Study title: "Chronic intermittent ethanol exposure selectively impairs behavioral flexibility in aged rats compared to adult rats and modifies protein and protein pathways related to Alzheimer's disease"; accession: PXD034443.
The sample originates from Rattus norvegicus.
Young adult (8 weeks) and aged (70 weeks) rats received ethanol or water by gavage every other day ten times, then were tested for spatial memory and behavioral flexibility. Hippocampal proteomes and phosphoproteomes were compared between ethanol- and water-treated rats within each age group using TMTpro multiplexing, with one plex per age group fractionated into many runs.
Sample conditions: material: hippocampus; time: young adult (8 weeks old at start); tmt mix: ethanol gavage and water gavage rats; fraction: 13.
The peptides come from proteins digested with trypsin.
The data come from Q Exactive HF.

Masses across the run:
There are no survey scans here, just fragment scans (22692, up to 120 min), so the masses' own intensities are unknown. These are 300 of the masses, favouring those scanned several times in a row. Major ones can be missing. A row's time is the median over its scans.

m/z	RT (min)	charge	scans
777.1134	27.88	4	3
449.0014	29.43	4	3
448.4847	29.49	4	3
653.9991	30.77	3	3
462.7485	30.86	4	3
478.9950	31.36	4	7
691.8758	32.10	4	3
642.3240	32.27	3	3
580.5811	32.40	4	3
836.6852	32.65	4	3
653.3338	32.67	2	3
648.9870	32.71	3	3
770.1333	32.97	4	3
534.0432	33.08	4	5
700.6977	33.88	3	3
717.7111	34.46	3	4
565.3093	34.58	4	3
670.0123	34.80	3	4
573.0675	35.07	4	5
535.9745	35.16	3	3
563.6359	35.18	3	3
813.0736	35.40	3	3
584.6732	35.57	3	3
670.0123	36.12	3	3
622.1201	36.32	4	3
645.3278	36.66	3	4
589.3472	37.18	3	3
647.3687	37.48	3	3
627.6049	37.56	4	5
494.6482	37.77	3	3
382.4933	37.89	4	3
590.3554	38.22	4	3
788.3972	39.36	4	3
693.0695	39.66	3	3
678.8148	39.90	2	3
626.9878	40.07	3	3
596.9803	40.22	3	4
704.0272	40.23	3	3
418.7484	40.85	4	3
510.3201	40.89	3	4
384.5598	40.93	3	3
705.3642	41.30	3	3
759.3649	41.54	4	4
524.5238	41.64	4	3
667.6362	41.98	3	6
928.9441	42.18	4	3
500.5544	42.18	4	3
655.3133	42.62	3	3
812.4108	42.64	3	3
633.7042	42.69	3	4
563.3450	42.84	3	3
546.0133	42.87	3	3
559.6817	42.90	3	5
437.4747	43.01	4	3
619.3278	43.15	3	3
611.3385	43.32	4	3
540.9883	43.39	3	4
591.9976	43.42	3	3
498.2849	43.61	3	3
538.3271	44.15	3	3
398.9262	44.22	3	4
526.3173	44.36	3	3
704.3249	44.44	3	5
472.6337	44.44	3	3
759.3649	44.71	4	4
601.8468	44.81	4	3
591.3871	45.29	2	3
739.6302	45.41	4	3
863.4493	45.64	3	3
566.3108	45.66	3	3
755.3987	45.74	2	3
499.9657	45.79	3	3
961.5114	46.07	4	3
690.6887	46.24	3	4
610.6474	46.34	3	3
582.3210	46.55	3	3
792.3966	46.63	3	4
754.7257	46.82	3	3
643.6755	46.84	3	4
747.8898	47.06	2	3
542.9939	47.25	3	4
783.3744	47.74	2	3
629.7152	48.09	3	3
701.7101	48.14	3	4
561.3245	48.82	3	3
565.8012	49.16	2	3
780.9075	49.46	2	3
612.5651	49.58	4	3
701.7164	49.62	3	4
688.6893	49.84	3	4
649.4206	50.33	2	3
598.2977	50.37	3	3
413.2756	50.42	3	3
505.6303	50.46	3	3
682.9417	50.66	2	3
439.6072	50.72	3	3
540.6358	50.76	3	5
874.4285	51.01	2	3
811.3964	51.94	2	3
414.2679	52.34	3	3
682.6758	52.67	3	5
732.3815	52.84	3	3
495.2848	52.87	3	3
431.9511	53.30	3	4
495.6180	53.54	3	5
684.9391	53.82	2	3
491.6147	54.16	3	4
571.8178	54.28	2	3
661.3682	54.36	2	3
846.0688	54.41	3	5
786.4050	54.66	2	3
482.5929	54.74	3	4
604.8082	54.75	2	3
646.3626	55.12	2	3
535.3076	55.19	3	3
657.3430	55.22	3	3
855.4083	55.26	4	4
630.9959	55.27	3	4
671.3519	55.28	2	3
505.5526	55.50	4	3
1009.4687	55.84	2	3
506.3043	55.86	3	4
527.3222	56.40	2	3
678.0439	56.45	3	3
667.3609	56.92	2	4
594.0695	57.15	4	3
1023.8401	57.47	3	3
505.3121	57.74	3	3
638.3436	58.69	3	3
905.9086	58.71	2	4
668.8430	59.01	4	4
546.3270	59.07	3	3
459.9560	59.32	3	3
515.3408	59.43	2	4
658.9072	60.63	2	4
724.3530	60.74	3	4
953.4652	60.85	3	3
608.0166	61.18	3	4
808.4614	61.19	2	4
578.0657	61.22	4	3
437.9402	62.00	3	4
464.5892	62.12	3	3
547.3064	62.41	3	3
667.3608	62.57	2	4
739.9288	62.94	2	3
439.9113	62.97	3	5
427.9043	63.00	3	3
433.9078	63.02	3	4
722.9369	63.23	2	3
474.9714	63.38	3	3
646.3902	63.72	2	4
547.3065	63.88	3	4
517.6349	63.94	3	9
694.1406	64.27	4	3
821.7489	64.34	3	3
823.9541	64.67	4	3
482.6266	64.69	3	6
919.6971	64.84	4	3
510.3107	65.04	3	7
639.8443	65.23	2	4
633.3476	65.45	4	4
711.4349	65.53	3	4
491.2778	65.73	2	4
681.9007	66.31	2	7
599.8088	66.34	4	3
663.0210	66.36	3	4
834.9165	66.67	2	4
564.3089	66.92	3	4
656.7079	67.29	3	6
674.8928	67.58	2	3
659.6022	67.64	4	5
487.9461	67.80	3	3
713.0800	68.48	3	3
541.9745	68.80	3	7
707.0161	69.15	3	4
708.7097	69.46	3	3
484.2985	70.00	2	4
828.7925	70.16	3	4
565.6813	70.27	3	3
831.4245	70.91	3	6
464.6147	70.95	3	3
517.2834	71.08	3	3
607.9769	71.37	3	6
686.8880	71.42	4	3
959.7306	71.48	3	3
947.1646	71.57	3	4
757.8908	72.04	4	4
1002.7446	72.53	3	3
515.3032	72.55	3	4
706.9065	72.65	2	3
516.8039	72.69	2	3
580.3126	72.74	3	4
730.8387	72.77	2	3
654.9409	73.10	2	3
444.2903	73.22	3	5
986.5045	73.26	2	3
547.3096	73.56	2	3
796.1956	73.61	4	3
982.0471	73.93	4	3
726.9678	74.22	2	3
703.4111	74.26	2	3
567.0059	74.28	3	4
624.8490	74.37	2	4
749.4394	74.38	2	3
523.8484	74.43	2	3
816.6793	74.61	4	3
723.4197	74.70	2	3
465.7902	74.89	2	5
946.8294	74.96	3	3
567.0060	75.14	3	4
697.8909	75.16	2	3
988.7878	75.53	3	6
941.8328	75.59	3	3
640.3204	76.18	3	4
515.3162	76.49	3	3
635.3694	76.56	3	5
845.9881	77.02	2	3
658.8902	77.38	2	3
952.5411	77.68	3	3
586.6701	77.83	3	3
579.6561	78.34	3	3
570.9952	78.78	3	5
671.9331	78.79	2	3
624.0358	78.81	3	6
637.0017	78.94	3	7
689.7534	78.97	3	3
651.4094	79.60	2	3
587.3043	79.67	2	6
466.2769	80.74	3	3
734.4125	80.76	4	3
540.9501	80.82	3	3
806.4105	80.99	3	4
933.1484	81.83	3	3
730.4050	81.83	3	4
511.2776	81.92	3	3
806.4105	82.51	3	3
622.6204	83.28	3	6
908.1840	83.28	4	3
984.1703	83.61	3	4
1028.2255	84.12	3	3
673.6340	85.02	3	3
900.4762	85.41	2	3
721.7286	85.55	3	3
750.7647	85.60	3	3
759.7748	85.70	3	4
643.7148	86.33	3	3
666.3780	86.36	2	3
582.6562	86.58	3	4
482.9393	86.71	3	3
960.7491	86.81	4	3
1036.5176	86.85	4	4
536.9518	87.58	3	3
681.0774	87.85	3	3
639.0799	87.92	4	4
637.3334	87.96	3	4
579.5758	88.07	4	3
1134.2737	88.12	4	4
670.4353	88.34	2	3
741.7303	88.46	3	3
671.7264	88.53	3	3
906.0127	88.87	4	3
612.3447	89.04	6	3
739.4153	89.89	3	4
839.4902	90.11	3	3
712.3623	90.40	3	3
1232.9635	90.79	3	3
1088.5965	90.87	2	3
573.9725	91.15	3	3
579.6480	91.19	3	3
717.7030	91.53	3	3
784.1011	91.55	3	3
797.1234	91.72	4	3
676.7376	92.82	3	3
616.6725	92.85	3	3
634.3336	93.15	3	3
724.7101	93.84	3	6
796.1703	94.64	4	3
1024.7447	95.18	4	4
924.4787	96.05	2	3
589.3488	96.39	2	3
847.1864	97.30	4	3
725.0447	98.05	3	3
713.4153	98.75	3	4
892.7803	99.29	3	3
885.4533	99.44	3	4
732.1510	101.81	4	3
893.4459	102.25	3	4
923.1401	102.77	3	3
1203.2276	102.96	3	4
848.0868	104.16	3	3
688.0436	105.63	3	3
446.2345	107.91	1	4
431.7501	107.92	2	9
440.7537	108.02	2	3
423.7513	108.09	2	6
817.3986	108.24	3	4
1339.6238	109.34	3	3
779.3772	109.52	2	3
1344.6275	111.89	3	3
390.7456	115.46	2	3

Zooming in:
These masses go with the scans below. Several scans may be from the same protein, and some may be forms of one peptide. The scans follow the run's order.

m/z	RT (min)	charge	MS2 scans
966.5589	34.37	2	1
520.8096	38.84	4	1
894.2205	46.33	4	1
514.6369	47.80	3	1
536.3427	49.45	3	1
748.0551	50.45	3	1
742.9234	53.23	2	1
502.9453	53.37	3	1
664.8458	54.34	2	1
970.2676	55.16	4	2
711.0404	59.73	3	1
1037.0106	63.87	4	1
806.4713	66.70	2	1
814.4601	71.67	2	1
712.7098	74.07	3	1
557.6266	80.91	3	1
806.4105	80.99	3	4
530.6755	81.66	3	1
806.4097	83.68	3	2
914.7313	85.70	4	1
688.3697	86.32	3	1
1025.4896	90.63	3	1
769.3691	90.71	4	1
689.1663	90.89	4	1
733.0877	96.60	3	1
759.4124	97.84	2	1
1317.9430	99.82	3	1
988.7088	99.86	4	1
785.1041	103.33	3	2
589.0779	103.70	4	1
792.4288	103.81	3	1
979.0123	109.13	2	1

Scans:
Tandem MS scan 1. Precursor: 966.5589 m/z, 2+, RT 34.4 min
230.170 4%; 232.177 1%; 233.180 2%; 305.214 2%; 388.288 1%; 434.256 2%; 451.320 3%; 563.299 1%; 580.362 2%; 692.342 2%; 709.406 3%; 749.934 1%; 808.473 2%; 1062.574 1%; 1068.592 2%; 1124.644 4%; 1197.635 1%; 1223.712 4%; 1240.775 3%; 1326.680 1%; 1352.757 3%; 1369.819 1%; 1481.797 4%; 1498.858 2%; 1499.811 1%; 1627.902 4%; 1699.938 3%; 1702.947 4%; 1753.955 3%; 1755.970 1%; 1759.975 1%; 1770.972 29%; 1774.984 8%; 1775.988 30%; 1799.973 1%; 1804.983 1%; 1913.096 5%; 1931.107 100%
Ion assignments:
mz,ion
305.21,whole tag
434.26,b1
451.32,y1
563.30,b2
580.36,y2
692.34,b3
709.41,y3
749.93,y7^2
808.47,y4
1124.64,b4
1223.71,b5
1240.78,y5
1352.76,b6
1369.82,y6
1481.80,b7
1498.86,y7
Best hit: (tmtpro)-EEEK(tmtpro)VEEK(tmtpro), 0.99
Protein: Neurofilament medium polypeptide (Nefm, P12839)

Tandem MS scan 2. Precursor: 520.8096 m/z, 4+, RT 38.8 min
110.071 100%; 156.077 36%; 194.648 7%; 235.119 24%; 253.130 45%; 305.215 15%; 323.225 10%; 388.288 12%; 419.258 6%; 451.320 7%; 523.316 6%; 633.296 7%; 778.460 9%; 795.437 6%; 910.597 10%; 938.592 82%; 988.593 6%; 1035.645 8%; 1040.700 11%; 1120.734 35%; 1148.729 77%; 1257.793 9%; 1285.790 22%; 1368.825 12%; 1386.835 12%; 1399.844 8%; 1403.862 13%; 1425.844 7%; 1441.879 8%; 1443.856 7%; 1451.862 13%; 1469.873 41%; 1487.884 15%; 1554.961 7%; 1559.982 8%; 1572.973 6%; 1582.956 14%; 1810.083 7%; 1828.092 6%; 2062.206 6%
Ion assignments:
mz,ion
110.07,imm H
156.08,y1
235.12,y2-H2O
253.13,y2
305.22,whole tag
419.26,b1
795.44,y7
910.60,a3
938.59,b3
1035.65,b4
1120.73,a5
1148.73,b5
1257.79,a6
1285.79,b6
1368.83,b7-H2O
1386.84,b7
1469.87,b8-H2O
1487.88,b8
1582.96,b9-H2O
1810.08,b11-H2O
1828.09,b11
Best hit: (tmtpro)-NSK(tmtpro)PIHTTILNPH, 0.99
Protein: Calcium/calmodulin-dependent protein kinase type II subunit beta (Camk2b, P08413) (or a close relative)

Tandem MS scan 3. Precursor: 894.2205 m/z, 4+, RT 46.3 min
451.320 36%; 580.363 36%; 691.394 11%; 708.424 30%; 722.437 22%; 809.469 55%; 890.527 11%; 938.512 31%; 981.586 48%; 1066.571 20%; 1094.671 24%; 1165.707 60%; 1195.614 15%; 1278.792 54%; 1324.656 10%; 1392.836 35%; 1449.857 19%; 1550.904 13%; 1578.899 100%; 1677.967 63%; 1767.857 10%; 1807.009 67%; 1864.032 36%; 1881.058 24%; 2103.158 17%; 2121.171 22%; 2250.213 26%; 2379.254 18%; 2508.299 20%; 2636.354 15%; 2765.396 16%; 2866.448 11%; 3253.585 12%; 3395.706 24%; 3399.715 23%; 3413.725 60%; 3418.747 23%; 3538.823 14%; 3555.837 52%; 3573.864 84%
Ion assignments:
mz,ion
451.32,y1
580.36,y2
691.39,y3-NH3
708.42,y3
809.47,y4
938.51,y5
1066.57,y6
1195.61,y7
1324.66,y8
2103.16,b14-H2O
2121.17,b14
2250.21,b15
2379.25,b16
2508.30,b17
2636.35,b18
2765.40,b19
2866.45,b20
3573.86,parent
Best hit: K(tmtpro)EDIAINGEVEGK(tmtpro)EEEEQETQEK(tmtpro), 0.55; (tmtpro)-KEDIAINGEVEGK(tmtpro)EEEEQETQEK(tmtpro), 0.35
These differ only in where the modification sits.
Protein: Neurofilament medium polypeptide (Nefm, P12839)

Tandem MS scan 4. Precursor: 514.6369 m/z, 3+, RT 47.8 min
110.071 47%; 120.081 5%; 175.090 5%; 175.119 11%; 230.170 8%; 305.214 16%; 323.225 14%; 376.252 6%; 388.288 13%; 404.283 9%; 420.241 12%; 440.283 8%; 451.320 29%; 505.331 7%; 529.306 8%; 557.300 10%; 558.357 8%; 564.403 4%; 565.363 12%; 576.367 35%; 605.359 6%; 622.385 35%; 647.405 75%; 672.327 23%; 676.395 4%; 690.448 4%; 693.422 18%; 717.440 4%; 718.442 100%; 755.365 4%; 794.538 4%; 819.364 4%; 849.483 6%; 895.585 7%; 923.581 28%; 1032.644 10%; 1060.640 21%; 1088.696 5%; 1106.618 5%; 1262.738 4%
Ion assignments:
mz,ion
305.21,whole tag
404.28,b1
451.32,y1
505.33,b2
558.36,b3-H2O
565.36,y2
576.37,b3
605.36,y3-NH3
622.39,y3
647.41,b4
676.40,y4-NH3
690.45,a5
693.42,y4
718.44,b5
849.48,b6
Best hit: (tmtpro)-VTAAAMAGNK(tmtpro), 0.99
Protein: Nucleoprotein TPR (Tpr, F1MA98)

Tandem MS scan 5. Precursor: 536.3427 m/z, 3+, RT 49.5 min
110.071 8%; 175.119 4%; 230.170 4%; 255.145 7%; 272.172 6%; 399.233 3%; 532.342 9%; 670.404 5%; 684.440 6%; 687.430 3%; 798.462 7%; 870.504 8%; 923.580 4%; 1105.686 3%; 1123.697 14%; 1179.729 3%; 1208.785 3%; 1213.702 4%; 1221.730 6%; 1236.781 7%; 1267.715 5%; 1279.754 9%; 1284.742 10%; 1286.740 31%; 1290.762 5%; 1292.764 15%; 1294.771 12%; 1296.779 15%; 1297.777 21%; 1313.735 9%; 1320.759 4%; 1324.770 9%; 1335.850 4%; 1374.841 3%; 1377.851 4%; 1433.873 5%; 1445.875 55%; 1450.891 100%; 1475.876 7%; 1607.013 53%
Ion assignments:
mz,ion
175.12,y1
255.15,y2-NH3
272.17,y2
684.44,y6
870.50,y8
923.58,b3
1105.69,b5-H2O
1123.70,b5
1208.79,a6
1236.78,b6
1335.85,b7
1607.01,parent
Best hit: (tmtpro)-K(tmtpro)GELSIVPR, 0.90
Protein: Lysine--tRNA ligase (Kars1, Q5XIM7)

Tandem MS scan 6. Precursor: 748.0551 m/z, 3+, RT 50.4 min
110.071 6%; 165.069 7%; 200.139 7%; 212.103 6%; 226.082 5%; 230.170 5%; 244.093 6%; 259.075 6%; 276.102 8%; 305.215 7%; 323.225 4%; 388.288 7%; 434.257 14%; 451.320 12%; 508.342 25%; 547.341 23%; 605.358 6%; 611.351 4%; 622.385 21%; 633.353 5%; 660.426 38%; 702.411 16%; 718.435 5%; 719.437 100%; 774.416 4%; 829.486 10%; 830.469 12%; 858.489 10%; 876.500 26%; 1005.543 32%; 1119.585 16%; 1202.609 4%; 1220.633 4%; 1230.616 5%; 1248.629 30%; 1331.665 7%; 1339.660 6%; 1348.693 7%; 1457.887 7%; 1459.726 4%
Ion assignments:
mz,ion
212.10,int(PN)
226.08,int(EN-H2O)
244.09,int(EN)
276.10,int(M(ox)Q)
305.22,whole tag
434.26,b1
451.32,y1
508.34,y2
547.34,b2
605.36,y3-NH3
622.39,y3
660.43,b3
702.41,y4-NH3
719.44,y4
830.47,y5-NH3
858.49,b5-H2O
876.50,b5
1005.54,b6
1119.59,b7
1220.63,a8
1230.62,b8-H2O
1248.63,b8
1331.67,b9-CH4SO
1459.73,b10-CH4SO
Best hit: (tmtpro)-EILSEENEM(ox)QPNGK(tmtpro), 0.99
Protein: Long-chain-fatty-acid--CoA ligase 4 (Acsl4, O35547)

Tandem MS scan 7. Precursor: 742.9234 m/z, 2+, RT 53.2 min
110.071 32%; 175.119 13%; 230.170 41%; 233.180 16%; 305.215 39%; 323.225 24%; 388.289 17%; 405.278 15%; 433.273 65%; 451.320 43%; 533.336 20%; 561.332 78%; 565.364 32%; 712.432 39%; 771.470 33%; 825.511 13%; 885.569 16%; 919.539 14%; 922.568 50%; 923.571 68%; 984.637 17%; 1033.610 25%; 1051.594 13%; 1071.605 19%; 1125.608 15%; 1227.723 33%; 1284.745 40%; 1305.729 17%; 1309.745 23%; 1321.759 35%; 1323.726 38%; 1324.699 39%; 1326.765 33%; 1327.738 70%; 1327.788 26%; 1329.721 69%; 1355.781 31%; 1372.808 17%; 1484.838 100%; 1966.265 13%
Ion assignments:
mz,ion
110.07,imm H
175.12,y1
305.22,whole tag
1051.59,y9
1484.84,parent
Best hit: (tmtpro)-EIEAEIHALR, 0.55; none of these, 0.45
Protein: Neurofilament medium polypeptide (Nefm, P12839), if the peptide is right
Probable co-eluting peptide: (tmtpro)-QQPLFNK(tmtpro) [z=2] - y1 451.32, b2 561.33, y2 565.36, y3 712.43, b4 771.47, y4 825.51, y5 922.57

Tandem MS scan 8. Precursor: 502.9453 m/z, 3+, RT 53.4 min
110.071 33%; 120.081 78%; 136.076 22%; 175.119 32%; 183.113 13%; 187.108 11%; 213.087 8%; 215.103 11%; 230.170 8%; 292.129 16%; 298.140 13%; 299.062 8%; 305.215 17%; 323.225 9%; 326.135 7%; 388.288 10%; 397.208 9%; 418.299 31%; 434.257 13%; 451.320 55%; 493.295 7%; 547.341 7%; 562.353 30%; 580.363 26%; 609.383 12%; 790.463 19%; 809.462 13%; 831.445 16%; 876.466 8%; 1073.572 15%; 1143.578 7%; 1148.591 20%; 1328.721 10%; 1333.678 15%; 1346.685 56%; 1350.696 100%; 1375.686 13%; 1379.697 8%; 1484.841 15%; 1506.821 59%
Ion assignments:
mz,ion
110.07,imm H
175.12,y1
305.22,whole tag
434.26,b1
547.34,b2
609.38,y5
831.45,y7
1073.57,y9
1148.59,b7
1506.82,parent
Best hit: (tmtpro)-EIEAEIHALR and a sodium ion in place of a proton (+21.982 Da), position not fixed by the fragments, 0.90
Protein: Neurofilament medium polypeptide (Nefm, P12839)

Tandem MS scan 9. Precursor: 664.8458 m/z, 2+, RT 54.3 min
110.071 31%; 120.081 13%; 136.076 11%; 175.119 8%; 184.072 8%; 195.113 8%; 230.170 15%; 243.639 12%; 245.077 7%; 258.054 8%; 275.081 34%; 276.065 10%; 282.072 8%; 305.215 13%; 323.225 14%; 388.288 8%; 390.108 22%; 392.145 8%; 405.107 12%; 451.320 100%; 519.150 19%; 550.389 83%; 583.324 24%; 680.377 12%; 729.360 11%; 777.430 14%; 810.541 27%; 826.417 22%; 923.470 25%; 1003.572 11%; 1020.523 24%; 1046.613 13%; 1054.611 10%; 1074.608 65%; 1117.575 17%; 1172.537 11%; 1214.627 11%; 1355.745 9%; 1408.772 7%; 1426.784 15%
Ion assignments:
mz,ion
120.08,imm F
245.08,int(DE)
258.05,b2-NH3
275.08,b2
276.07,int(C(cam)D)
305.22,whole tag
390.11,b3
392.15,int(DEF)
405.11,int(C(cam)DE)
451.32,y1
519.15,b4
550.39,y2
810.54,y4
1054.61,y6
Best hit: NC(cam)DEFLVK(tmtpro), 0.99
Protein: Cytoplasmic aconitate hydratase (Aco1, Q63270)

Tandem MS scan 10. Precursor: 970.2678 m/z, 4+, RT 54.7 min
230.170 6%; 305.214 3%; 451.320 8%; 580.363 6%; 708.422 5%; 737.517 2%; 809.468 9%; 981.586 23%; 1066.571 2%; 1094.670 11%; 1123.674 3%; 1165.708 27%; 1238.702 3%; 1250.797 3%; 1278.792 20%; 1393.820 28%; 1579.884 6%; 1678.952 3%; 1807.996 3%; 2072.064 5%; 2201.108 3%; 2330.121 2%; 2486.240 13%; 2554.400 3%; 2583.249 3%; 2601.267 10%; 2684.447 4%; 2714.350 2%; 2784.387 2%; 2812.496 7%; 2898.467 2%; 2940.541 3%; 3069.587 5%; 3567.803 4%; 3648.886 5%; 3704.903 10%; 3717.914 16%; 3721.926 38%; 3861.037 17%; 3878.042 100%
Ion assignments:
mz,ion
305.21,whole tag
451.32,y1
580.36,y2
708.42,y3
737.52,b1
809.47,y4
981.59,b3
1066.57,y6
1094.67,b4
1165.71,b5
1250.80,a6
1278.79,b6
2072.06,y12
2201.11,y13
2486.24,y16
2554.40,b15
2583.25,y17-NH3
2784.39,y19
2812.50,b17
2940.54,b18
3069.59,b19
Best hit: (tmtpro)-K(tmtpro)EDIAINGEVEGK(tmtpro)EEEEQETQEK(tmtpro), 0.99
Protein: Neurofilament medium polypeptide (Nefm, P12839)

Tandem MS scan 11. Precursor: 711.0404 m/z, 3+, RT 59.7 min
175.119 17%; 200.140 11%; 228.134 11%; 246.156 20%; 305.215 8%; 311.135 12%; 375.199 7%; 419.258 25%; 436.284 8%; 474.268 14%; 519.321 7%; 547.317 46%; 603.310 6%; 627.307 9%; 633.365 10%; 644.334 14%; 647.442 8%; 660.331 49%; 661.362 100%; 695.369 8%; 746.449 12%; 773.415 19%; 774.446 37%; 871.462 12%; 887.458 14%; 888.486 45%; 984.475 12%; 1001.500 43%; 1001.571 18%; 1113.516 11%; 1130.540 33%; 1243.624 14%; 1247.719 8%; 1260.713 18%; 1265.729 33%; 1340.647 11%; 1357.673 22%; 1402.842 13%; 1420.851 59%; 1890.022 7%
Ion assignments:
mz,ion
175.12,y1
200.14,int(NI-CO)
228.13,int(NI)
246.16,y2
305.22,whole tag
375.20,y3
419.26,b1
474.27,y4
519.32,a2
547.32,b2
603.31,y5
633.37,a3
644.33,b3-NH3
660.33,y6
661.36,b3
746.45,a4
773.42,y7
774.45,b4
871.46,b5-NH3
887.46,y8
888.49,b5
984.48,y9-NH3
1001.50,y9
1001.57,b6
1113.52,y10-NH3
1130.54,y10
1243.62,y11
1340.65,y12-NH3
1357.67,y12
Best hit: (tmtpro)-NQNINLENNLGEVEAR, 0.99
Protein: Keratin, type I cytoskeletal 18 (Krt18, Q5BJY9) (or a close relative)

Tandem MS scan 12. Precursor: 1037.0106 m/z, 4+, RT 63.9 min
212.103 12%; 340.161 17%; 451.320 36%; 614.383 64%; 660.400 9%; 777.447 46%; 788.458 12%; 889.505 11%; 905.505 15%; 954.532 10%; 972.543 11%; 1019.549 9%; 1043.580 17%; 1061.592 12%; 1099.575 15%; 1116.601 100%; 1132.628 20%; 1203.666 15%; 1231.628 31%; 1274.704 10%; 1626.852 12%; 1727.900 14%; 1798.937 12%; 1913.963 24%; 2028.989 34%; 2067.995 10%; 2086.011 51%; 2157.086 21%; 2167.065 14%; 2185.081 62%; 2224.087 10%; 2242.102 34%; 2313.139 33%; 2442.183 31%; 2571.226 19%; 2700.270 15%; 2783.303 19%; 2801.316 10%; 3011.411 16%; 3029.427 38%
Ion assignments:
mz,ion
212.10,int(PN)
340.16,int(PNQ)
451.32,y1
614.38,y2
660.40,b3
777.45,y3
788.46,b4
889.51,b5
905.51,y4
972.54,b6-H2O
1019.55,y5
1043.58,b7-H2O
1061.59,b7
1099.58,y6-NH3
1116.60,y6
1132.63,b8
1203.67,b9
1231.63,y7
1274.70,b10
1626.85,b13
1727.90,b14
1798.94,b15
1913.96,b16
2028.99,b17
2068.00,b18-H2O
2086.01,b18
2157.09,a19
2167.07,b19-H2O
2185.08,b19
2224.09,b20-H2O
2242.10,b20
2313.14,b21
2442.18,b22
2571.23,b23
2700.27,b24
2783.30,b25-H2O
2801.32,b25
3011.41,b27-H2O
3029.43,b27
Best hit: (tmtpro)-QLNQTTAAAATNHTADN(deam)GVGAEEETLDPNQYYK(tmtpro), 0.90
Protein: Lysine--tRNA ligase (Kars1, Q5XIM7)

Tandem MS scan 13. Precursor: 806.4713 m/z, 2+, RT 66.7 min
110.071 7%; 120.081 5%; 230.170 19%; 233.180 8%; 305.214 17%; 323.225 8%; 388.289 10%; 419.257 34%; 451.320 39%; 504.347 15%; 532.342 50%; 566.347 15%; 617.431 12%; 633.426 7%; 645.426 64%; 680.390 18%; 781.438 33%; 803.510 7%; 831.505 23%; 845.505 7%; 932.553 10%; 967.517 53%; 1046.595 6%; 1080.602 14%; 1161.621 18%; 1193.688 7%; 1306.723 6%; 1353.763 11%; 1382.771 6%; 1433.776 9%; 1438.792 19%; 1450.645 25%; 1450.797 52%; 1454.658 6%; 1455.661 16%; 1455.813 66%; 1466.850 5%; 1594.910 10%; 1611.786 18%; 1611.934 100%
Ion assignments:
mz,ion
305.21,whole tag
419.26,b1
451.32,y1
504.35,a2
532.34,b2
566.35,y2
617.43,a3
645.43,b3
680.39,y3
781.44,y4
803.51,a4
831.51,b4
932.55,b5
967.52,y5
1046.60,b6
1080.60,y6
1161.62,b7
1193.69,y7
1611.93,parent
Best hit: (tmtpro)-NLIWTNDK(tmtpro), 0.99
Protein: Synaptotagmin-12 (Syt12, P97610)

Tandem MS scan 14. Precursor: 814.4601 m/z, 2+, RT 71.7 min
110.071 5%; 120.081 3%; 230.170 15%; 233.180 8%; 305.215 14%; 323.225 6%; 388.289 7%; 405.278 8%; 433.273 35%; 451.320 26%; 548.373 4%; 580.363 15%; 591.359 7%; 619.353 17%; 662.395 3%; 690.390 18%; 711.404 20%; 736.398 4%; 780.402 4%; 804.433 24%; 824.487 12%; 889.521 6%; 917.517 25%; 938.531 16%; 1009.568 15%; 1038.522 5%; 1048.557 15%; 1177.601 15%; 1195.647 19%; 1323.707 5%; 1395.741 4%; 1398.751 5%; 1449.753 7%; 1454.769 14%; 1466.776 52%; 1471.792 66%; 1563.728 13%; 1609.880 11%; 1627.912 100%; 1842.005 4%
Ion assignments:
mz,ion
305.22,whole tag
405.28,a1
433.27,b1
451.32,y1
580.36,y2
591.36,a2
619.35,b2
662.40,a3
690.39,b3
711.40,y3
804.43,b4
824.49,y4
889.52,a5
917.52,b5
938.53,y5
1009.57,y6
1048.56,b6
1177.60,b7
1195.65,y7
1627.91,parent
Best hit: (tmtpro)-QWANLMEK(tmtpro), 0.99
Protein: Apolipoprotein E (Apoe, P02650)

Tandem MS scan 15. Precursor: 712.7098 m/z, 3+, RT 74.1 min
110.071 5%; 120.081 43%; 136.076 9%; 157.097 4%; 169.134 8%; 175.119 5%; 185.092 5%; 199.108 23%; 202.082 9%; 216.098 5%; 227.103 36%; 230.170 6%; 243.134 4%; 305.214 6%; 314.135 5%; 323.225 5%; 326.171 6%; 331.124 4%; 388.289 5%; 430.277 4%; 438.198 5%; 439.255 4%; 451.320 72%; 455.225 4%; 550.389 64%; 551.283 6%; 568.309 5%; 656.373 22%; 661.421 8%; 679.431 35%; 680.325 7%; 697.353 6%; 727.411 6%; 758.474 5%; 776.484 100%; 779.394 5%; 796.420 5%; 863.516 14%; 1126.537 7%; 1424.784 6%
Ion assignments:
mz,ion
120.08,imm F
157.10,int(SP-CO)
185.09,int(SP)
199.11,int(PE-CO)
202.08,b2
216.10,int(NT)
227.10,int(PE)
243.13,int(LE)
305.21,whole tag
314.14,int(SPE)
326.17,int(PEV)
331.12,int(NTD)
438.20,b5-NH3
439.26,int(PVLE)
451.32,y1
455.23,b5
550.39,y2
551.28,b6-NH3
568.31,b6
661.42,y3-H2O
679.43,y3
680.33,b7-NH3
697.35,b7
758.47,y4-H2O
776.48,y4
779.39,b8-NH3
796.42,b8
863.52,y5
1126.54,b11
Best hit: NSGPVLEVNTDFSPEVK(tmtpro), 0.99
Protein: Serine/arginine repetitive matrix 2 (Srrm2, A0A8I6A2Y2)

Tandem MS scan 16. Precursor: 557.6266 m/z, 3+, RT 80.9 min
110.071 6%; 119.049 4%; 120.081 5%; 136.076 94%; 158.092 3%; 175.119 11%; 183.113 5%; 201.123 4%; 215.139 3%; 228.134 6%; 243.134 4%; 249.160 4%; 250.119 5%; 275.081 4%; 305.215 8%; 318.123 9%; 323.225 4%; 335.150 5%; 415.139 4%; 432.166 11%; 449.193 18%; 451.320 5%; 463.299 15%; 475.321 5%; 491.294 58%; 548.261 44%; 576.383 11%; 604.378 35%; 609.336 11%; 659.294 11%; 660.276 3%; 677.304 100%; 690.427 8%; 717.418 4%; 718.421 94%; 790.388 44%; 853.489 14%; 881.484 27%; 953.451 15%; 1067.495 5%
Ion assignments:
mz,ion
136.08,imm Y
158.09,y1-NH3
175.12,y1
215.14,int(LE-CO)
228.13,int(IN)
243.13,int(LE)
275.08,int(NC(cam))
305.22,whole tag
318.12,y2-NH3
335.15,y2
432.17,y3-NH3
449.19,y3
463.30,a1
491.29,b1
548.26,y4
576.38,a2
604.38,b2
659.29,y5-H2O
660.28,y5-NH3
677.30,y5
690.43,a3
718.42,b3
790.39,y6
853.49,a4
881.48,b4
953.45,y7
1067.50,y8
Best hit: (tmtpro)-WINYLEVNC(cam)R, 0.99
Protein: Long-chain-fatty-acid--CoA ligase 4 (Acsl4, O35547)

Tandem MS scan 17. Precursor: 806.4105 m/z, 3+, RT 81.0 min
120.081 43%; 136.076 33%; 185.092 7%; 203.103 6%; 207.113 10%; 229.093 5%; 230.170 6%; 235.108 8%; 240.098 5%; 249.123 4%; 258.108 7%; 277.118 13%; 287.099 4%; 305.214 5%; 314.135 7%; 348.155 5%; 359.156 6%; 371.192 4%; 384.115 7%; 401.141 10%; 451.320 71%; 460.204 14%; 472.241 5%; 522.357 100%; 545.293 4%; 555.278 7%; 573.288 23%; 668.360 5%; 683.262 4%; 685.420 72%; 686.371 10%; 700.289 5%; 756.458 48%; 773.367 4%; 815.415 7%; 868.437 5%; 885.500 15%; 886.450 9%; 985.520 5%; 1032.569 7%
Ion assignments:
mz,ion
120.08,imm F
136.08,imm Y
185.09,b2-H2O
203.10,b2
207.11,int(AY-CO)
229.09,int(NN)
235.11,int(AY)
240.10,int(EQ-H2O)
249.12,int(FE-CO)
258.11,int(EQ)
277.12,int(FE)
287.10,int(NGD)
305.21,whole tag
314.14,b3-H2O
348.16,int(FEA)
359.16,int(TEQ)
371.19,int(EQL)
401.14,int(NNGD)
451.32,y1
460.20,b4
472.24,int(TEQL)
522.36,y2
545.29,a5
555.28,b5-H2O
573.29,b5
668.36,b6-H2O
685.42,y3
686.37,b6
756.46,y4
815.42,b7
868.44,b8-H2O
885.50,y5
886.45,b8
985.52,b9
1032.57,y6
Best hit: TTEQLIEAVNNGDFEAYAK(tmtpro), 0.99
Protein: Calcium/calmodulin-dependent protein kinase type II subunit beta (Camk2b, P08413)

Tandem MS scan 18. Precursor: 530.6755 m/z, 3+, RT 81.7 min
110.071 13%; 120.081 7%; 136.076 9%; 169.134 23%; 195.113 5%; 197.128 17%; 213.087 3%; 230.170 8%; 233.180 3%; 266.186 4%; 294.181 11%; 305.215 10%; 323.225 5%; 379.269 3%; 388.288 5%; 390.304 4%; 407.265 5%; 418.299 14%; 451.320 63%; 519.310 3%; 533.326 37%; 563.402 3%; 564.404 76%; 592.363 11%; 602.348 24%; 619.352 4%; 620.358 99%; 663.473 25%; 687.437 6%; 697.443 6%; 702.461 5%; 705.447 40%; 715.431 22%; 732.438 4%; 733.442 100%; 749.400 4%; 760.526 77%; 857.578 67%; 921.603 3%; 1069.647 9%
Ion assignments:
mz,ion
169.13,int(PV-CO)
195.11,int(PP)
197.13,int(PV)
294.18,int(PPV)
305.22,whole tag
390.30,a1
407.27,int(LPPV)
418.30,b1
451.32,y1
533.33,b2
564.40,y2
592.36,a3
602.35,b3-H2O
620.36,b3
663.47,y3
705.45,a4
715.43,b4-H2O
733.44,b4
760.53,y4
857.58,y5
Best hit: (tmtpro)-LDSLPPVIK(tmtpro), 0.99
Protein: Nucleoporin 37 (Nup37, A0A8I6GDJ4)

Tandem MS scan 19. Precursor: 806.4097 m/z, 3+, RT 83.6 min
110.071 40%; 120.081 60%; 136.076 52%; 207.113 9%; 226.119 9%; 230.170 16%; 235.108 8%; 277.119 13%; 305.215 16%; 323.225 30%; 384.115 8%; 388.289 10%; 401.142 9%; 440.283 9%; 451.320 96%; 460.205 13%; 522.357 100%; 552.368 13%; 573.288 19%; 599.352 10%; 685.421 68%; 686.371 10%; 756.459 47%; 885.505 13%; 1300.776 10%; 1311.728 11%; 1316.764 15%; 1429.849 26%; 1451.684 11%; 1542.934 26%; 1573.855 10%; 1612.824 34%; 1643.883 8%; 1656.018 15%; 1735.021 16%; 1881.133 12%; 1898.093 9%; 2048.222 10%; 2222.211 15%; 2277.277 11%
Same precursor as scan 17, but 3 min later. Recurring here: scan 17's b4, b5, b6, y1, y2, y3, y4 and y5.
Ion assignments:
mz,ion
120.08,imm F
136.08,imm Y
207.11,int(AY-CO)
235.11,int(AY)
277.12,int(FE)
305.22,whole tag
401.14,int(NNGD)
451.32,y1
460.21,b4
522.36,y2
573.29,b5
685.42,y3
686.37,b6
756.46,y4
885.51,y5
Best hit: TTEQLIEAVNNGDFEAYAK(tmtpro), 0.90
Protein: Calcium/calmodulin-dependent protein kinase type II subunit beta (Camk2b, P08413)

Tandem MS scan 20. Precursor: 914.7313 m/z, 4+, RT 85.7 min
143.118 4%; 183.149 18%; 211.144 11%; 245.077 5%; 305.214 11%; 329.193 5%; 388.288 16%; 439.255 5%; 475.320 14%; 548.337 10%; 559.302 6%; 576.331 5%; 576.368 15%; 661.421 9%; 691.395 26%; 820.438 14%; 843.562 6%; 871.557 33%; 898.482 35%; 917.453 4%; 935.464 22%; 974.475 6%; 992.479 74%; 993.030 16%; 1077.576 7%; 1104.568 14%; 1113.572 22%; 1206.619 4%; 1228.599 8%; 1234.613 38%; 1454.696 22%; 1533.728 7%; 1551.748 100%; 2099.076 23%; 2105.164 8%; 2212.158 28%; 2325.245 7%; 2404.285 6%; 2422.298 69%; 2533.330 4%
Ion assignments:
mz,ion
183.15,int(PI-CO)
211.14,int(PI)
245.08,int(DE)
305.21,whole tag
329.19,y3
439.26,int(PIID)
475.32,b2
548.34,int(DK(tmtpro))
559.30,y5
576.37,b3
661.42,int(IDK(tmtpro))
691.40,b4
820.44,b5
871.56,int(PIIDK(tmtpro))
898.48,y8
917.45,b6-H2O
935.46,b6
974.48,b7-H2O
992.48,b7
1113.57,y10
1206.62,a9
1228.60,y11
1234.61,b9
1454.70,y13
1533.73,y14-H2O
1551.75,y14
2099.08,y16
2105.16,b14
2212.16,y17
2325.25,y18
2404.29,y19-H2O
2422.30,y19
2533.33,y20-H2O
Best hit: (tmtpro)-GLTDEDGLEPIIDK(tmtpro)PPEDSQPLEMVGPR, 0.99
Protein: Inter-alpha-trypsin inhibitor heavy chain H1 (Itih1, B2RYM3)

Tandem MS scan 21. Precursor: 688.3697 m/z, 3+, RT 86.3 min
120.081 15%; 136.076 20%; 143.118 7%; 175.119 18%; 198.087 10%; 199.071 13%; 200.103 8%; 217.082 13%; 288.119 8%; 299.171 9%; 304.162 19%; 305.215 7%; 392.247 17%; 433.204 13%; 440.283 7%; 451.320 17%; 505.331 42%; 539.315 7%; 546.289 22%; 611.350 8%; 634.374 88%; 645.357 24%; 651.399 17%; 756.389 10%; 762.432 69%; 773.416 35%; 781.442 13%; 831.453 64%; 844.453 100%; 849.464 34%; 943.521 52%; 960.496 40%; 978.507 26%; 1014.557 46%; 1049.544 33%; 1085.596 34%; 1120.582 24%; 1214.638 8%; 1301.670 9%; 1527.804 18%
Ion assignments:
mz,ion
175.12,y1
199.07,int(SE-H2O)
200.10,int(AQ)
217.08,int(SE)
288.12,int(SEA)
299.17,int(VAQ)
304.16,y2
305.22,whole tag
392.25,b1
433.20,y3
505.33,b2
546.29,y4
634.37,b3
645.36,y5
756.39,y6-NH3
762.43,b4
773.42,y6
831.45,b5-H2O
844.45,y7
849.46,b5
943.52,y8
960.50,b6-H2O
978.51,b6
1014.56,y9
1049.54,b7
1085.60,y10
1120.58,b8
1214.64,y11
1301.67,y12
Best hit: (tmtpro)-SLEQSEAAVAQVLEER, 0.99
Protein: Leucine zipper tumor suppressor family member 3 (Lzts3, G3V8V8)

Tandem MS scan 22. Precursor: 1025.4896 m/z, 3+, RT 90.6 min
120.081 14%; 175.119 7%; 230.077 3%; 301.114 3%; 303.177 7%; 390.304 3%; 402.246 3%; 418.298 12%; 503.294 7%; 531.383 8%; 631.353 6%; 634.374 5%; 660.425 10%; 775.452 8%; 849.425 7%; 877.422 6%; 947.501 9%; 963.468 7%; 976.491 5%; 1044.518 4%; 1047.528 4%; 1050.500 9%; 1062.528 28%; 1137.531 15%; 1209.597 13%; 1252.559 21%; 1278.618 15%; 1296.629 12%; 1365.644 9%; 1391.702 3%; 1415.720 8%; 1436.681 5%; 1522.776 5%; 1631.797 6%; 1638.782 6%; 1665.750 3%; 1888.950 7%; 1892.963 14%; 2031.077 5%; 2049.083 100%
Ion assignments:
mz,ion
120.08,imm F
175.12,y1
230.08,int(ND)
301.11,int(NDA)
303.18,y2
390.30,a1
402.25,y3
418.30,b1
503.29,y4
531.38,b2
631.35,y5
660.43,b3
775.45,b4
849.43,y7
947.50,b6
963.47,y8
1044.52,b7-H2O
1050.50,y9
1062.53,b7
1137.53,y10
1209.60,b8
1252.56,y11
1278.62,b9-H2O
1296.63,b9
1365.64,y12
1391.70,b10-H2O
1436.68,y13
1638.78,b12
1665.75,y15
Best hit: (tmtpro)-LLEDGDDFSLNDALDSSNSMQTVQR, 0.99
Protein: Keratin, type I cytoskeletal 18 (Krt18, Q5BJY9) (or a close relative)

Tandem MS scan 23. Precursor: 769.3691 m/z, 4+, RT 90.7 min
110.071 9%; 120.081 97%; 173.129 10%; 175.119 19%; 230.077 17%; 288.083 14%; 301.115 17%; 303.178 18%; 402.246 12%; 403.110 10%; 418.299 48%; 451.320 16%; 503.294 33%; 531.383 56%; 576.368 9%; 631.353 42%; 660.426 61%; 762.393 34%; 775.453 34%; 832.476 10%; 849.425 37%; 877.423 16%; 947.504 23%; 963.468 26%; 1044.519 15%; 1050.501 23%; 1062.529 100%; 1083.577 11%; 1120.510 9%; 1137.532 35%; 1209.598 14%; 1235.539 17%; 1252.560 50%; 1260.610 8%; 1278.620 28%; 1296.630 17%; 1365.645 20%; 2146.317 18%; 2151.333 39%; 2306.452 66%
The same neutral mass as scan 22, at another charge and at about the same time. Recurring here: that scan's y4, y5, y7, y8, y9, y10, y11 and y12.
Ion assignments:
mz,ion
120.08,imm F
175.12,y1
230.08,int(ND)
288.08,int(DGD)
301.12,int(NDA)
303.18,y2
402.25,y3
403.11,int(DGDD)
418.30,b1
503.29,y4
531.38,b2
631.35,y5
660.43,b3
762.39,y6
775.45,b4
832.48,b5
849.43,y7
947.50,b6
963.47,y8
1044.52,b7-H2O
1050.50,y9
1062.53,b7
1120.51,y10-NH3
1137.53,y10
1209.60,b8
1235.54,y11-NH3
1252.56,y11
1278.62,b9-H2O
1296.63,b9
1365.65,y12
Best hit: (tmtpro)-LLEDGDDFSLNDALDSSNSMQTVQR, 0.99
Protein: Keratin, type I cytoskeletal 18 (Krt18, Q5BJY9) (or a close relative)

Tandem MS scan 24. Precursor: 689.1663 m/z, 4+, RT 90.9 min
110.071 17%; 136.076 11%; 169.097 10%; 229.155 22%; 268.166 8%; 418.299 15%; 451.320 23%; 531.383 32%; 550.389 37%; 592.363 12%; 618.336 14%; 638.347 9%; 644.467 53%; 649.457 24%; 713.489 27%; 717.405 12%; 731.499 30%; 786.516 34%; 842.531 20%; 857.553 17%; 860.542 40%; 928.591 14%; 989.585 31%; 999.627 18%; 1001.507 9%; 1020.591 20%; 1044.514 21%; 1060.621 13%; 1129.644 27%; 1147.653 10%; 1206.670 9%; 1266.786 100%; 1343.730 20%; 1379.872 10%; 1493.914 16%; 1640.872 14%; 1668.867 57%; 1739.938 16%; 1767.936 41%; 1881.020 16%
Ion assignments:
mz,ion
110.07,imm H
169.10,int(PA)
268.17,int(PAV)
418.30,b1
451.32,y1
531.38,b2
550.39,y2
644.47,b3
649.46,y3
713.49,b4-H2O
731.50,b4
786.52,y4
842.53,b5-H2O
857.55,y5
860.54,b5
928.59,y6
989.59,b6
999.63,y7
1060.62,b7
1129.64,b8-H2O
1147.65,b8
1266.79,y10
1379.87,y11
1493.91,y12
Best hit: (tmtpro)-LLLSEEASLNIPAVAAAHVVK(tmtpro), 0.99
Protein: Rho GTPase-activating protein 33 (Arhgap33, D4A9G6)

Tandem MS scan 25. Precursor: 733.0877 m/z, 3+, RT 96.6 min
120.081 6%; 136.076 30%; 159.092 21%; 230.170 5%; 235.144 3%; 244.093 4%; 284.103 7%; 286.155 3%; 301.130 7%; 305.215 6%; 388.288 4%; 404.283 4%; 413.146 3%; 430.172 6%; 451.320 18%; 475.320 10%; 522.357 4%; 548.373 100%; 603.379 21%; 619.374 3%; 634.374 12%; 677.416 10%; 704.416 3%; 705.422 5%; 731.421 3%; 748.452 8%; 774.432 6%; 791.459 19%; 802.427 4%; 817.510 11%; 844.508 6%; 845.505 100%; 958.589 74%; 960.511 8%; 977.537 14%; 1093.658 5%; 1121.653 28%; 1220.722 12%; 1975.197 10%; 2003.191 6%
Ion assignments:
mz,ion
136.08,imm Y
159.09,imm W
244.09,int(NE)
286.16,int(VW)
301.13,int(WN)
305.22,whole tag
430.17,int(WNE)
451.32,y1
475.32,b2
548.37,y2
603.38,b3
677.42,y3
774.43,y4-NH3
791.46,y4
817.51,a5
845.51,b5
958.59,b6
960.51,y5-NH3
977.54,y5
1093.66,a7
1121.65,b7
1220.72,b8
Best hit: (tmtpro)-GLQEILYVWNEPK(tmtpro), 0.99
Protein: Similar to RIKEN cDNA 9330182L06 (Predicted), isoform CRA_a (Elapor2, A6K224)

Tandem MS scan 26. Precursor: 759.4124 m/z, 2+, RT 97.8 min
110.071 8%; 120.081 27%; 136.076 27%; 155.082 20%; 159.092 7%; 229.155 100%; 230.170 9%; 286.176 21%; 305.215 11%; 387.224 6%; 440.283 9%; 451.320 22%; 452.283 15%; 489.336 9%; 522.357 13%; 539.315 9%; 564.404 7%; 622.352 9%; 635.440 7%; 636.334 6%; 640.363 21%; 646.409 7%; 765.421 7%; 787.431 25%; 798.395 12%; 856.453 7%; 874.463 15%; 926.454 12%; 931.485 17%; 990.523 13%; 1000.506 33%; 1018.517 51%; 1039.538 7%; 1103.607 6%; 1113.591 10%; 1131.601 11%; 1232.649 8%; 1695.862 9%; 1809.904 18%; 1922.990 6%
Ion assignments:
mz,ion
120.08,imm F
155.08,int(GP)
229.16,y2
286.18,y3
305.22,whole tag
387.22,y4
452.28,b1
539.32,b2
622.35,b3-H2O
640.36,b3
787.43,b4
856.45,b5-H2O
874.46,b5
931.49,b6
990.52,a7
1000.51,b7-H2O
1018.52,b7
1103.61,a8
1113.59,b8-H2O
1131.60,b8
1232.65,b9
Best hit: (tmtpro)-FSTFSGSITGPL, 0.99
Protein: Neurofilament medium polypeptide (Nefm, P12839)

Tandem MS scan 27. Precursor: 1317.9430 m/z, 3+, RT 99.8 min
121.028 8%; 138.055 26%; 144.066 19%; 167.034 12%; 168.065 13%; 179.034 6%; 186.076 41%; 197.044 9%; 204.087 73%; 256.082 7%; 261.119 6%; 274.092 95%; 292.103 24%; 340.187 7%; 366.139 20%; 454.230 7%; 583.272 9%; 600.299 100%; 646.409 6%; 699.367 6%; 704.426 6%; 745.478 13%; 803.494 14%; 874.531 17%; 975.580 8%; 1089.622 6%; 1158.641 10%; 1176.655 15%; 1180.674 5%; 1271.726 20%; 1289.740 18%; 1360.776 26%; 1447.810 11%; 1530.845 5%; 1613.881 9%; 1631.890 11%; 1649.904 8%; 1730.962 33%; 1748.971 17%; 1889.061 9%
Ion assignments: none made
Best hit: unknown

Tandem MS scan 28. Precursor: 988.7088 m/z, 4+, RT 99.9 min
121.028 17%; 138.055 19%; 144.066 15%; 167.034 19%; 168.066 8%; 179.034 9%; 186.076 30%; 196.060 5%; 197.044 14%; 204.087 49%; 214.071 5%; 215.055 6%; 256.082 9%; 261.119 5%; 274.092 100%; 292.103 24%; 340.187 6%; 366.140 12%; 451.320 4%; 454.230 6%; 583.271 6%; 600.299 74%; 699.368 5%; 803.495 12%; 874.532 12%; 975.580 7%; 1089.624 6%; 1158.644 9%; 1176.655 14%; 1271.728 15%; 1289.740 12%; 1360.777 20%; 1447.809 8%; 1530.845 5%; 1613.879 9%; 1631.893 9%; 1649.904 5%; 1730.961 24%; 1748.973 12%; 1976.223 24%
Ion assignments: none made
Best hit: unidentified

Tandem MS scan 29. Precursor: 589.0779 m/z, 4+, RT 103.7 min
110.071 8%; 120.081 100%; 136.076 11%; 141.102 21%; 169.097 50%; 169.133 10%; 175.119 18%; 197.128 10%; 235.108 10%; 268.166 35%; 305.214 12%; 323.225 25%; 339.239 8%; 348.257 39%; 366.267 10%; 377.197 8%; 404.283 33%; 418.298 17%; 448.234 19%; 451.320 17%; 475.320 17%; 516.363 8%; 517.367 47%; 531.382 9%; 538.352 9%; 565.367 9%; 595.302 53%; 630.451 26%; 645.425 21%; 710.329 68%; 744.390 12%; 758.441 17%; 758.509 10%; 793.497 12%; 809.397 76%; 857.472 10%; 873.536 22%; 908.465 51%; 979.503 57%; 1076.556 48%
Ion assignments:
mz,ion
120.08,imm F
141.10,int(PA-CO)
169.10,int(PA)
169.13,int(VP-CO)
175.12,y1
197.13,int(VP)
268.17,int(VPA)
305.21,whole tag
377.20,y3
404.28,b1
448.23,y4
517.37,b2
595.30,y5
630.45,b3
710.33,y6
758.51,b4
809.40,y7
873.54,b5
908.47,y8
979.50,y9
1076.56,y10
Best hit: (tmtpro)-VILQDFTGVPAVVDFAAMR, 0.99
Protein: Cytoplasmic aconitate hydratase (Aco1, Q63270)

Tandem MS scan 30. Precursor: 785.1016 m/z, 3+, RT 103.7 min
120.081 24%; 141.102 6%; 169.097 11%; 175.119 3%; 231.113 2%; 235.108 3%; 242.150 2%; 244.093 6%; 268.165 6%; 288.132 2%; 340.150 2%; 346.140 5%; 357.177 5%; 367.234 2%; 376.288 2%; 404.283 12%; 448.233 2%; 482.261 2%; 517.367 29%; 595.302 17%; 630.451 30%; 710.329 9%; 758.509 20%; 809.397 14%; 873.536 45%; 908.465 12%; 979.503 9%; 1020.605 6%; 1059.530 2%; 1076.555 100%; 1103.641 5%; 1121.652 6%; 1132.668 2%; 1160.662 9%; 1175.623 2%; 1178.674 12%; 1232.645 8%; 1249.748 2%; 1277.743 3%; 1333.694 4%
The same neutral mass as scan 29, in a different charge state and at about the same time. Recurring here: that scan's y1, y4, y5, y6, y7, y8, y9 and y10.
Ion assignments:
mz,ion
120.08,imm F
141.10,int(PA-CO)
169.10,int(PA)
175.12,y1
242.15,int(LQ)
244.09,int(QD)
268.17,int(VPA)
357.18,int(LQD)
367.23,int(VPAV)
376.29,a1
404.28,b1
448.23,y4
482.26,int(PAVVD)
517.37,b2
595.30,y5
630.45,b3
710.33,y6
758.51,b4
809.40,y7
873.54,b5
908.47,y8
979.50,y9
1020.61,b6
1059.53,y10-NH3
1076.56,y10
1103.64,b7-H2O
1121.65,b7
1160.66,b8-H2O
1175.62,y11
1178.67,b8
1232.65,y12
1249.75,a9
1277.74,b9
1333.69,y13
Best hit: (tmtpro)-VILQDFTGVPAVVDFAAMR, 0.99
Protein: Cytoplasmic aconitate hydratase (Aco1, Q63270)

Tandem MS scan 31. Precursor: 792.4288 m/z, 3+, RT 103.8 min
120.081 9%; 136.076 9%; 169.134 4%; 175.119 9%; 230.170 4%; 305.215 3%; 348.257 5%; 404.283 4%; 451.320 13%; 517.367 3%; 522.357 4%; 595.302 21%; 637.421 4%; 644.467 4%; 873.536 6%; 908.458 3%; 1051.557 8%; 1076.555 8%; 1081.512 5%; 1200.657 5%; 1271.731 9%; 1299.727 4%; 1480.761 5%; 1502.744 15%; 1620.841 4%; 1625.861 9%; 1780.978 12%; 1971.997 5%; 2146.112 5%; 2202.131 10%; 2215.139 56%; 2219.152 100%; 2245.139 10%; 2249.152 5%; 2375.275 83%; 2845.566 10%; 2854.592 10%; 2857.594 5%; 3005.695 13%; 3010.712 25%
Ion assignments:
mz,ion
120.08,imm F
175.12,y1
305.22,whole tag
404.28,b1
517.37,b2
595.30,y5
908.46,y8
1076.56,y10
1200.66,b8
1271.73,a9
1299.73,b9
1480.76,y14
1780.98,b14
1972.00,y18
2375.28,parent
Best hit: (tmtpro)-VILQDFTGVPAVVDFAAMR with a sodium ion in place of a proton (+21.982 Da); the site is not settled, 0.40; none of these, 0.60
Protein: Cytoplasmic aconitate hydratase (Aco1, Q63270), if the peptide is right

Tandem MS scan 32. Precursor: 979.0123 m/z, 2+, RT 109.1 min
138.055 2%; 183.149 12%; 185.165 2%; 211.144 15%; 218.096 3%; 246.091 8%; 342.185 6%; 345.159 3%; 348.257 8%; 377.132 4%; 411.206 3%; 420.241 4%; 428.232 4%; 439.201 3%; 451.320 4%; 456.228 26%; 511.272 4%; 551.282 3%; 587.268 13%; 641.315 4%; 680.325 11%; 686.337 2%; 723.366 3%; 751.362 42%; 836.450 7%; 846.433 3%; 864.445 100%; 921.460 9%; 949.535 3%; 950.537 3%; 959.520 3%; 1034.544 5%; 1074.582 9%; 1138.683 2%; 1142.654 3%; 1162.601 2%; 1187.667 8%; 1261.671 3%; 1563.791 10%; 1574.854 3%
Ion assignments:
mz,ion
183.15,int(LP-CO)
211.14,int(LP)
218.10,int(MN-CO)
246.09,int(MN)
342.19,int(PLM)
345.16,int(NMV)
377.13,int(MNM)
420.24,b1
456.23,int(PLMN)
551.28,b2
587.27,int(PLMNM)
680.33,b3
686.34,int(PLMNMV)
723.37,a4
751.36,b4
836.45,a5
846.43,b5-H2O
864.45,b5
959.52,b6-H2O
1074.58,b7
1187.67,b8
1563.79,b11
Best hit: (tmtpro)-DMEALLPLMNMVIY, 0.99
Protein: PAT complex subunit CCDC47 (Ccdc47, Q5U2X6)

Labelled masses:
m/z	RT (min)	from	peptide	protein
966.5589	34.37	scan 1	(tmtpro)-EEEK(tmtpro)VEEK(tmtpro)	Nefm
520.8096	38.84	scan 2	(tmtpro)-NSK(tmtpro)PIHTTILNPH	Camk2b (or a close relative)
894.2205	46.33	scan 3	K(tmtpro)EDIAINGEVEGK(tmtpro)EEEEQETQEK(tmtpro) (site uncertain)	Nefm
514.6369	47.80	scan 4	(tmtpro)-VTAAAMAGNK(tmtpro)	Tpr
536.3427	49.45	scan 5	(tmtpro)-K(tmtpro)GELSIVPR	Kars1
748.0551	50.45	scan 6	(tmtpro)-EILSEENEM(ox)QPNGK(tmtpro)	Acsl4
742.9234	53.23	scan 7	(tmtpro)-EIEAEIHALR (uncertain)	Nefm, if the peptide is right
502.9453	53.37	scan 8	(tmtpro)-EIEAEIHALR + a sodium ion in place of a proton (+21.982 Da) (site open)	Nefm
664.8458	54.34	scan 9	NC(cam)DEFLVK(tmtpro)	Aco1
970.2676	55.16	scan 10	(tmtpro)-K(tmtpro)EDIAINGEVEGK(tmtpro)EEEEQETQEK(tmtpro)	Nefm
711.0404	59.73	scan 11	(tmtpro)-NQNINLENNLGEVEAR	Krt18 (or a close relative)
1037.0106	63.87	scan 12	(tmtpro)-QLNQTTAAAATNHTADN(deam)GVGAEEETLDPNQYYK(tmtpro)	Kars1
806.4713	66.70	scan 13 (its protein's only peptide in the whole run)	(tmtpro)-NLIWTNDK(tmtpro)	Syt12 (rests on one peptide)
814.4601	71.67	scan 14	(tmtpro)-QWANLMEK(tmtpro)	Apoe
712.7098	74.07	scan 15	NSGPVLEVNTDFSPEVK(tmtpro)	Srrm2
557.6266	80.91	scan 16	(tmtpro)-WINYLEVNC(cam)R	Acsl4
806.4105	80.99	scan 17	TTEQLIEAVNNGDFEAYAK(tmtpro)	Camk2b
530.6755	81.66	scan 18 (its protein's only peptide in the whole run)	(tmtpro)-LDSLPPVIK(tmtpro)	Nup37 (rests on one peptide)
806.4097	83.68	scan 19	TTEQLIEAVNNGDFEAYAK(tmtpro)	Camk2b
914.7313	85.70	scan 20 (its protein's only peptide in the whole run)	(tmtpro)-GLTDEDGLEPIIDK(tmtpro)PPEDSQPLEMVGPR	Itih1 (rests on one peptide)
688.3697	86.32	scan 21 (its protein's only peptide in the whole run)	(tmtpro)-SLEQSEAAVAQVLEER	Lzts3 (rests on one peptide)
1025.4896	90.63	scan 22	(tmtpro)-LLEDGDDFSLNDALDSSNSMQTVQR	Krt18 (or a close relative)
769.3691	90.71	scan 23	(tmtpro)-LLEDGDDFSLNDALDSSNSMQTVQR	Krt18 (or a close relative)
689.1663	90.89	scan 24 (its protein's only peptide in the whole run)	(tmtpro)-LLLSEEASLNIPAVAAAHVVK(tmtpro)	Arhgap33 (rests on one peptide)
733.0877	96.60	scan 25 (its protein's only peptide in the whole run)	(tmtpro)-GLQEILYVWNEPK(tmtpro)	Elapor2 (rests on one peptide)
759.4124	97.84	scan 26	(tmtpro)-FSTFSGSITGPL	Nefm
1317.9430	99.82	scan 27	unassigned	-
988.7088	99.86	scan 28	unassigned	-
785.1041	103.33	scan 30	(tmtpro)-VILQDFTGVPAVVDFAAMR	Aco1
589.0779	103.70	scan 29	(tmtpro)-VILQDFTGVPAVVDFAAMR	Aco1
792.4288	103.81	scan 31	(tmtpro)-VILQDFTGVPAVVDFAAMR, carrying a sodium ion in place of a proton (+21.982 Da) at an undetermined site (only a guess)	Aco1, if the peptide is right
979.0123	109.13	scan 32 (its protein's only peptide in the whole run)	(tmtpro)-DMEALLPLMNMVIY	Ccdc47 (rests on one peptide)

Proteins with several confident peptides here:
- Scans 1, 3, 8, 10 and 26: 4 peptides of Neurofilament medium polypeptide (Nefm, P12839). These scans cover residues 127-136, 411-422, 629-636 and 727-749 of its 846 residues. Scan 7 may belong here too.
- Scans 2, 17 and 19: 2 peptides of Calcium/calmodulin-dependent protein kinase type II subunit beta (Camk2b, P08413). These scans cover residues 417-435 and 470-482 of its 542 residues. 1 of the peptides could also come from a close relative.
- Scans 5 and 12: 2 peptides of Lysine--tRNA ligase (Kars1, Q5XIM7). These scans cover residues 75-107 and 222-230 of its 626 residues.
- Scans 6 and 16: 2 peptides of Long-chain-fatty-acid--CoA ligase 4 (Acsl4, O35547). These scans cover residues 100-113 and 125-134 of its 711 residues.
- Scans 9, 29 and 30: 2 peptides of Cytoplasmic aconitate hydratase (Aco1, Q63270). These scans cover residues 49-56 and 83-101 of its 889 residues. Scan 31 may belong here too.
- Scans 11, 22 and 23: 2 peptides of Keratin, type I cytoskeletal 18 (Krt18, Q5BJY9). These scans cover residues 308-323 and 376-400 of its 423 residues.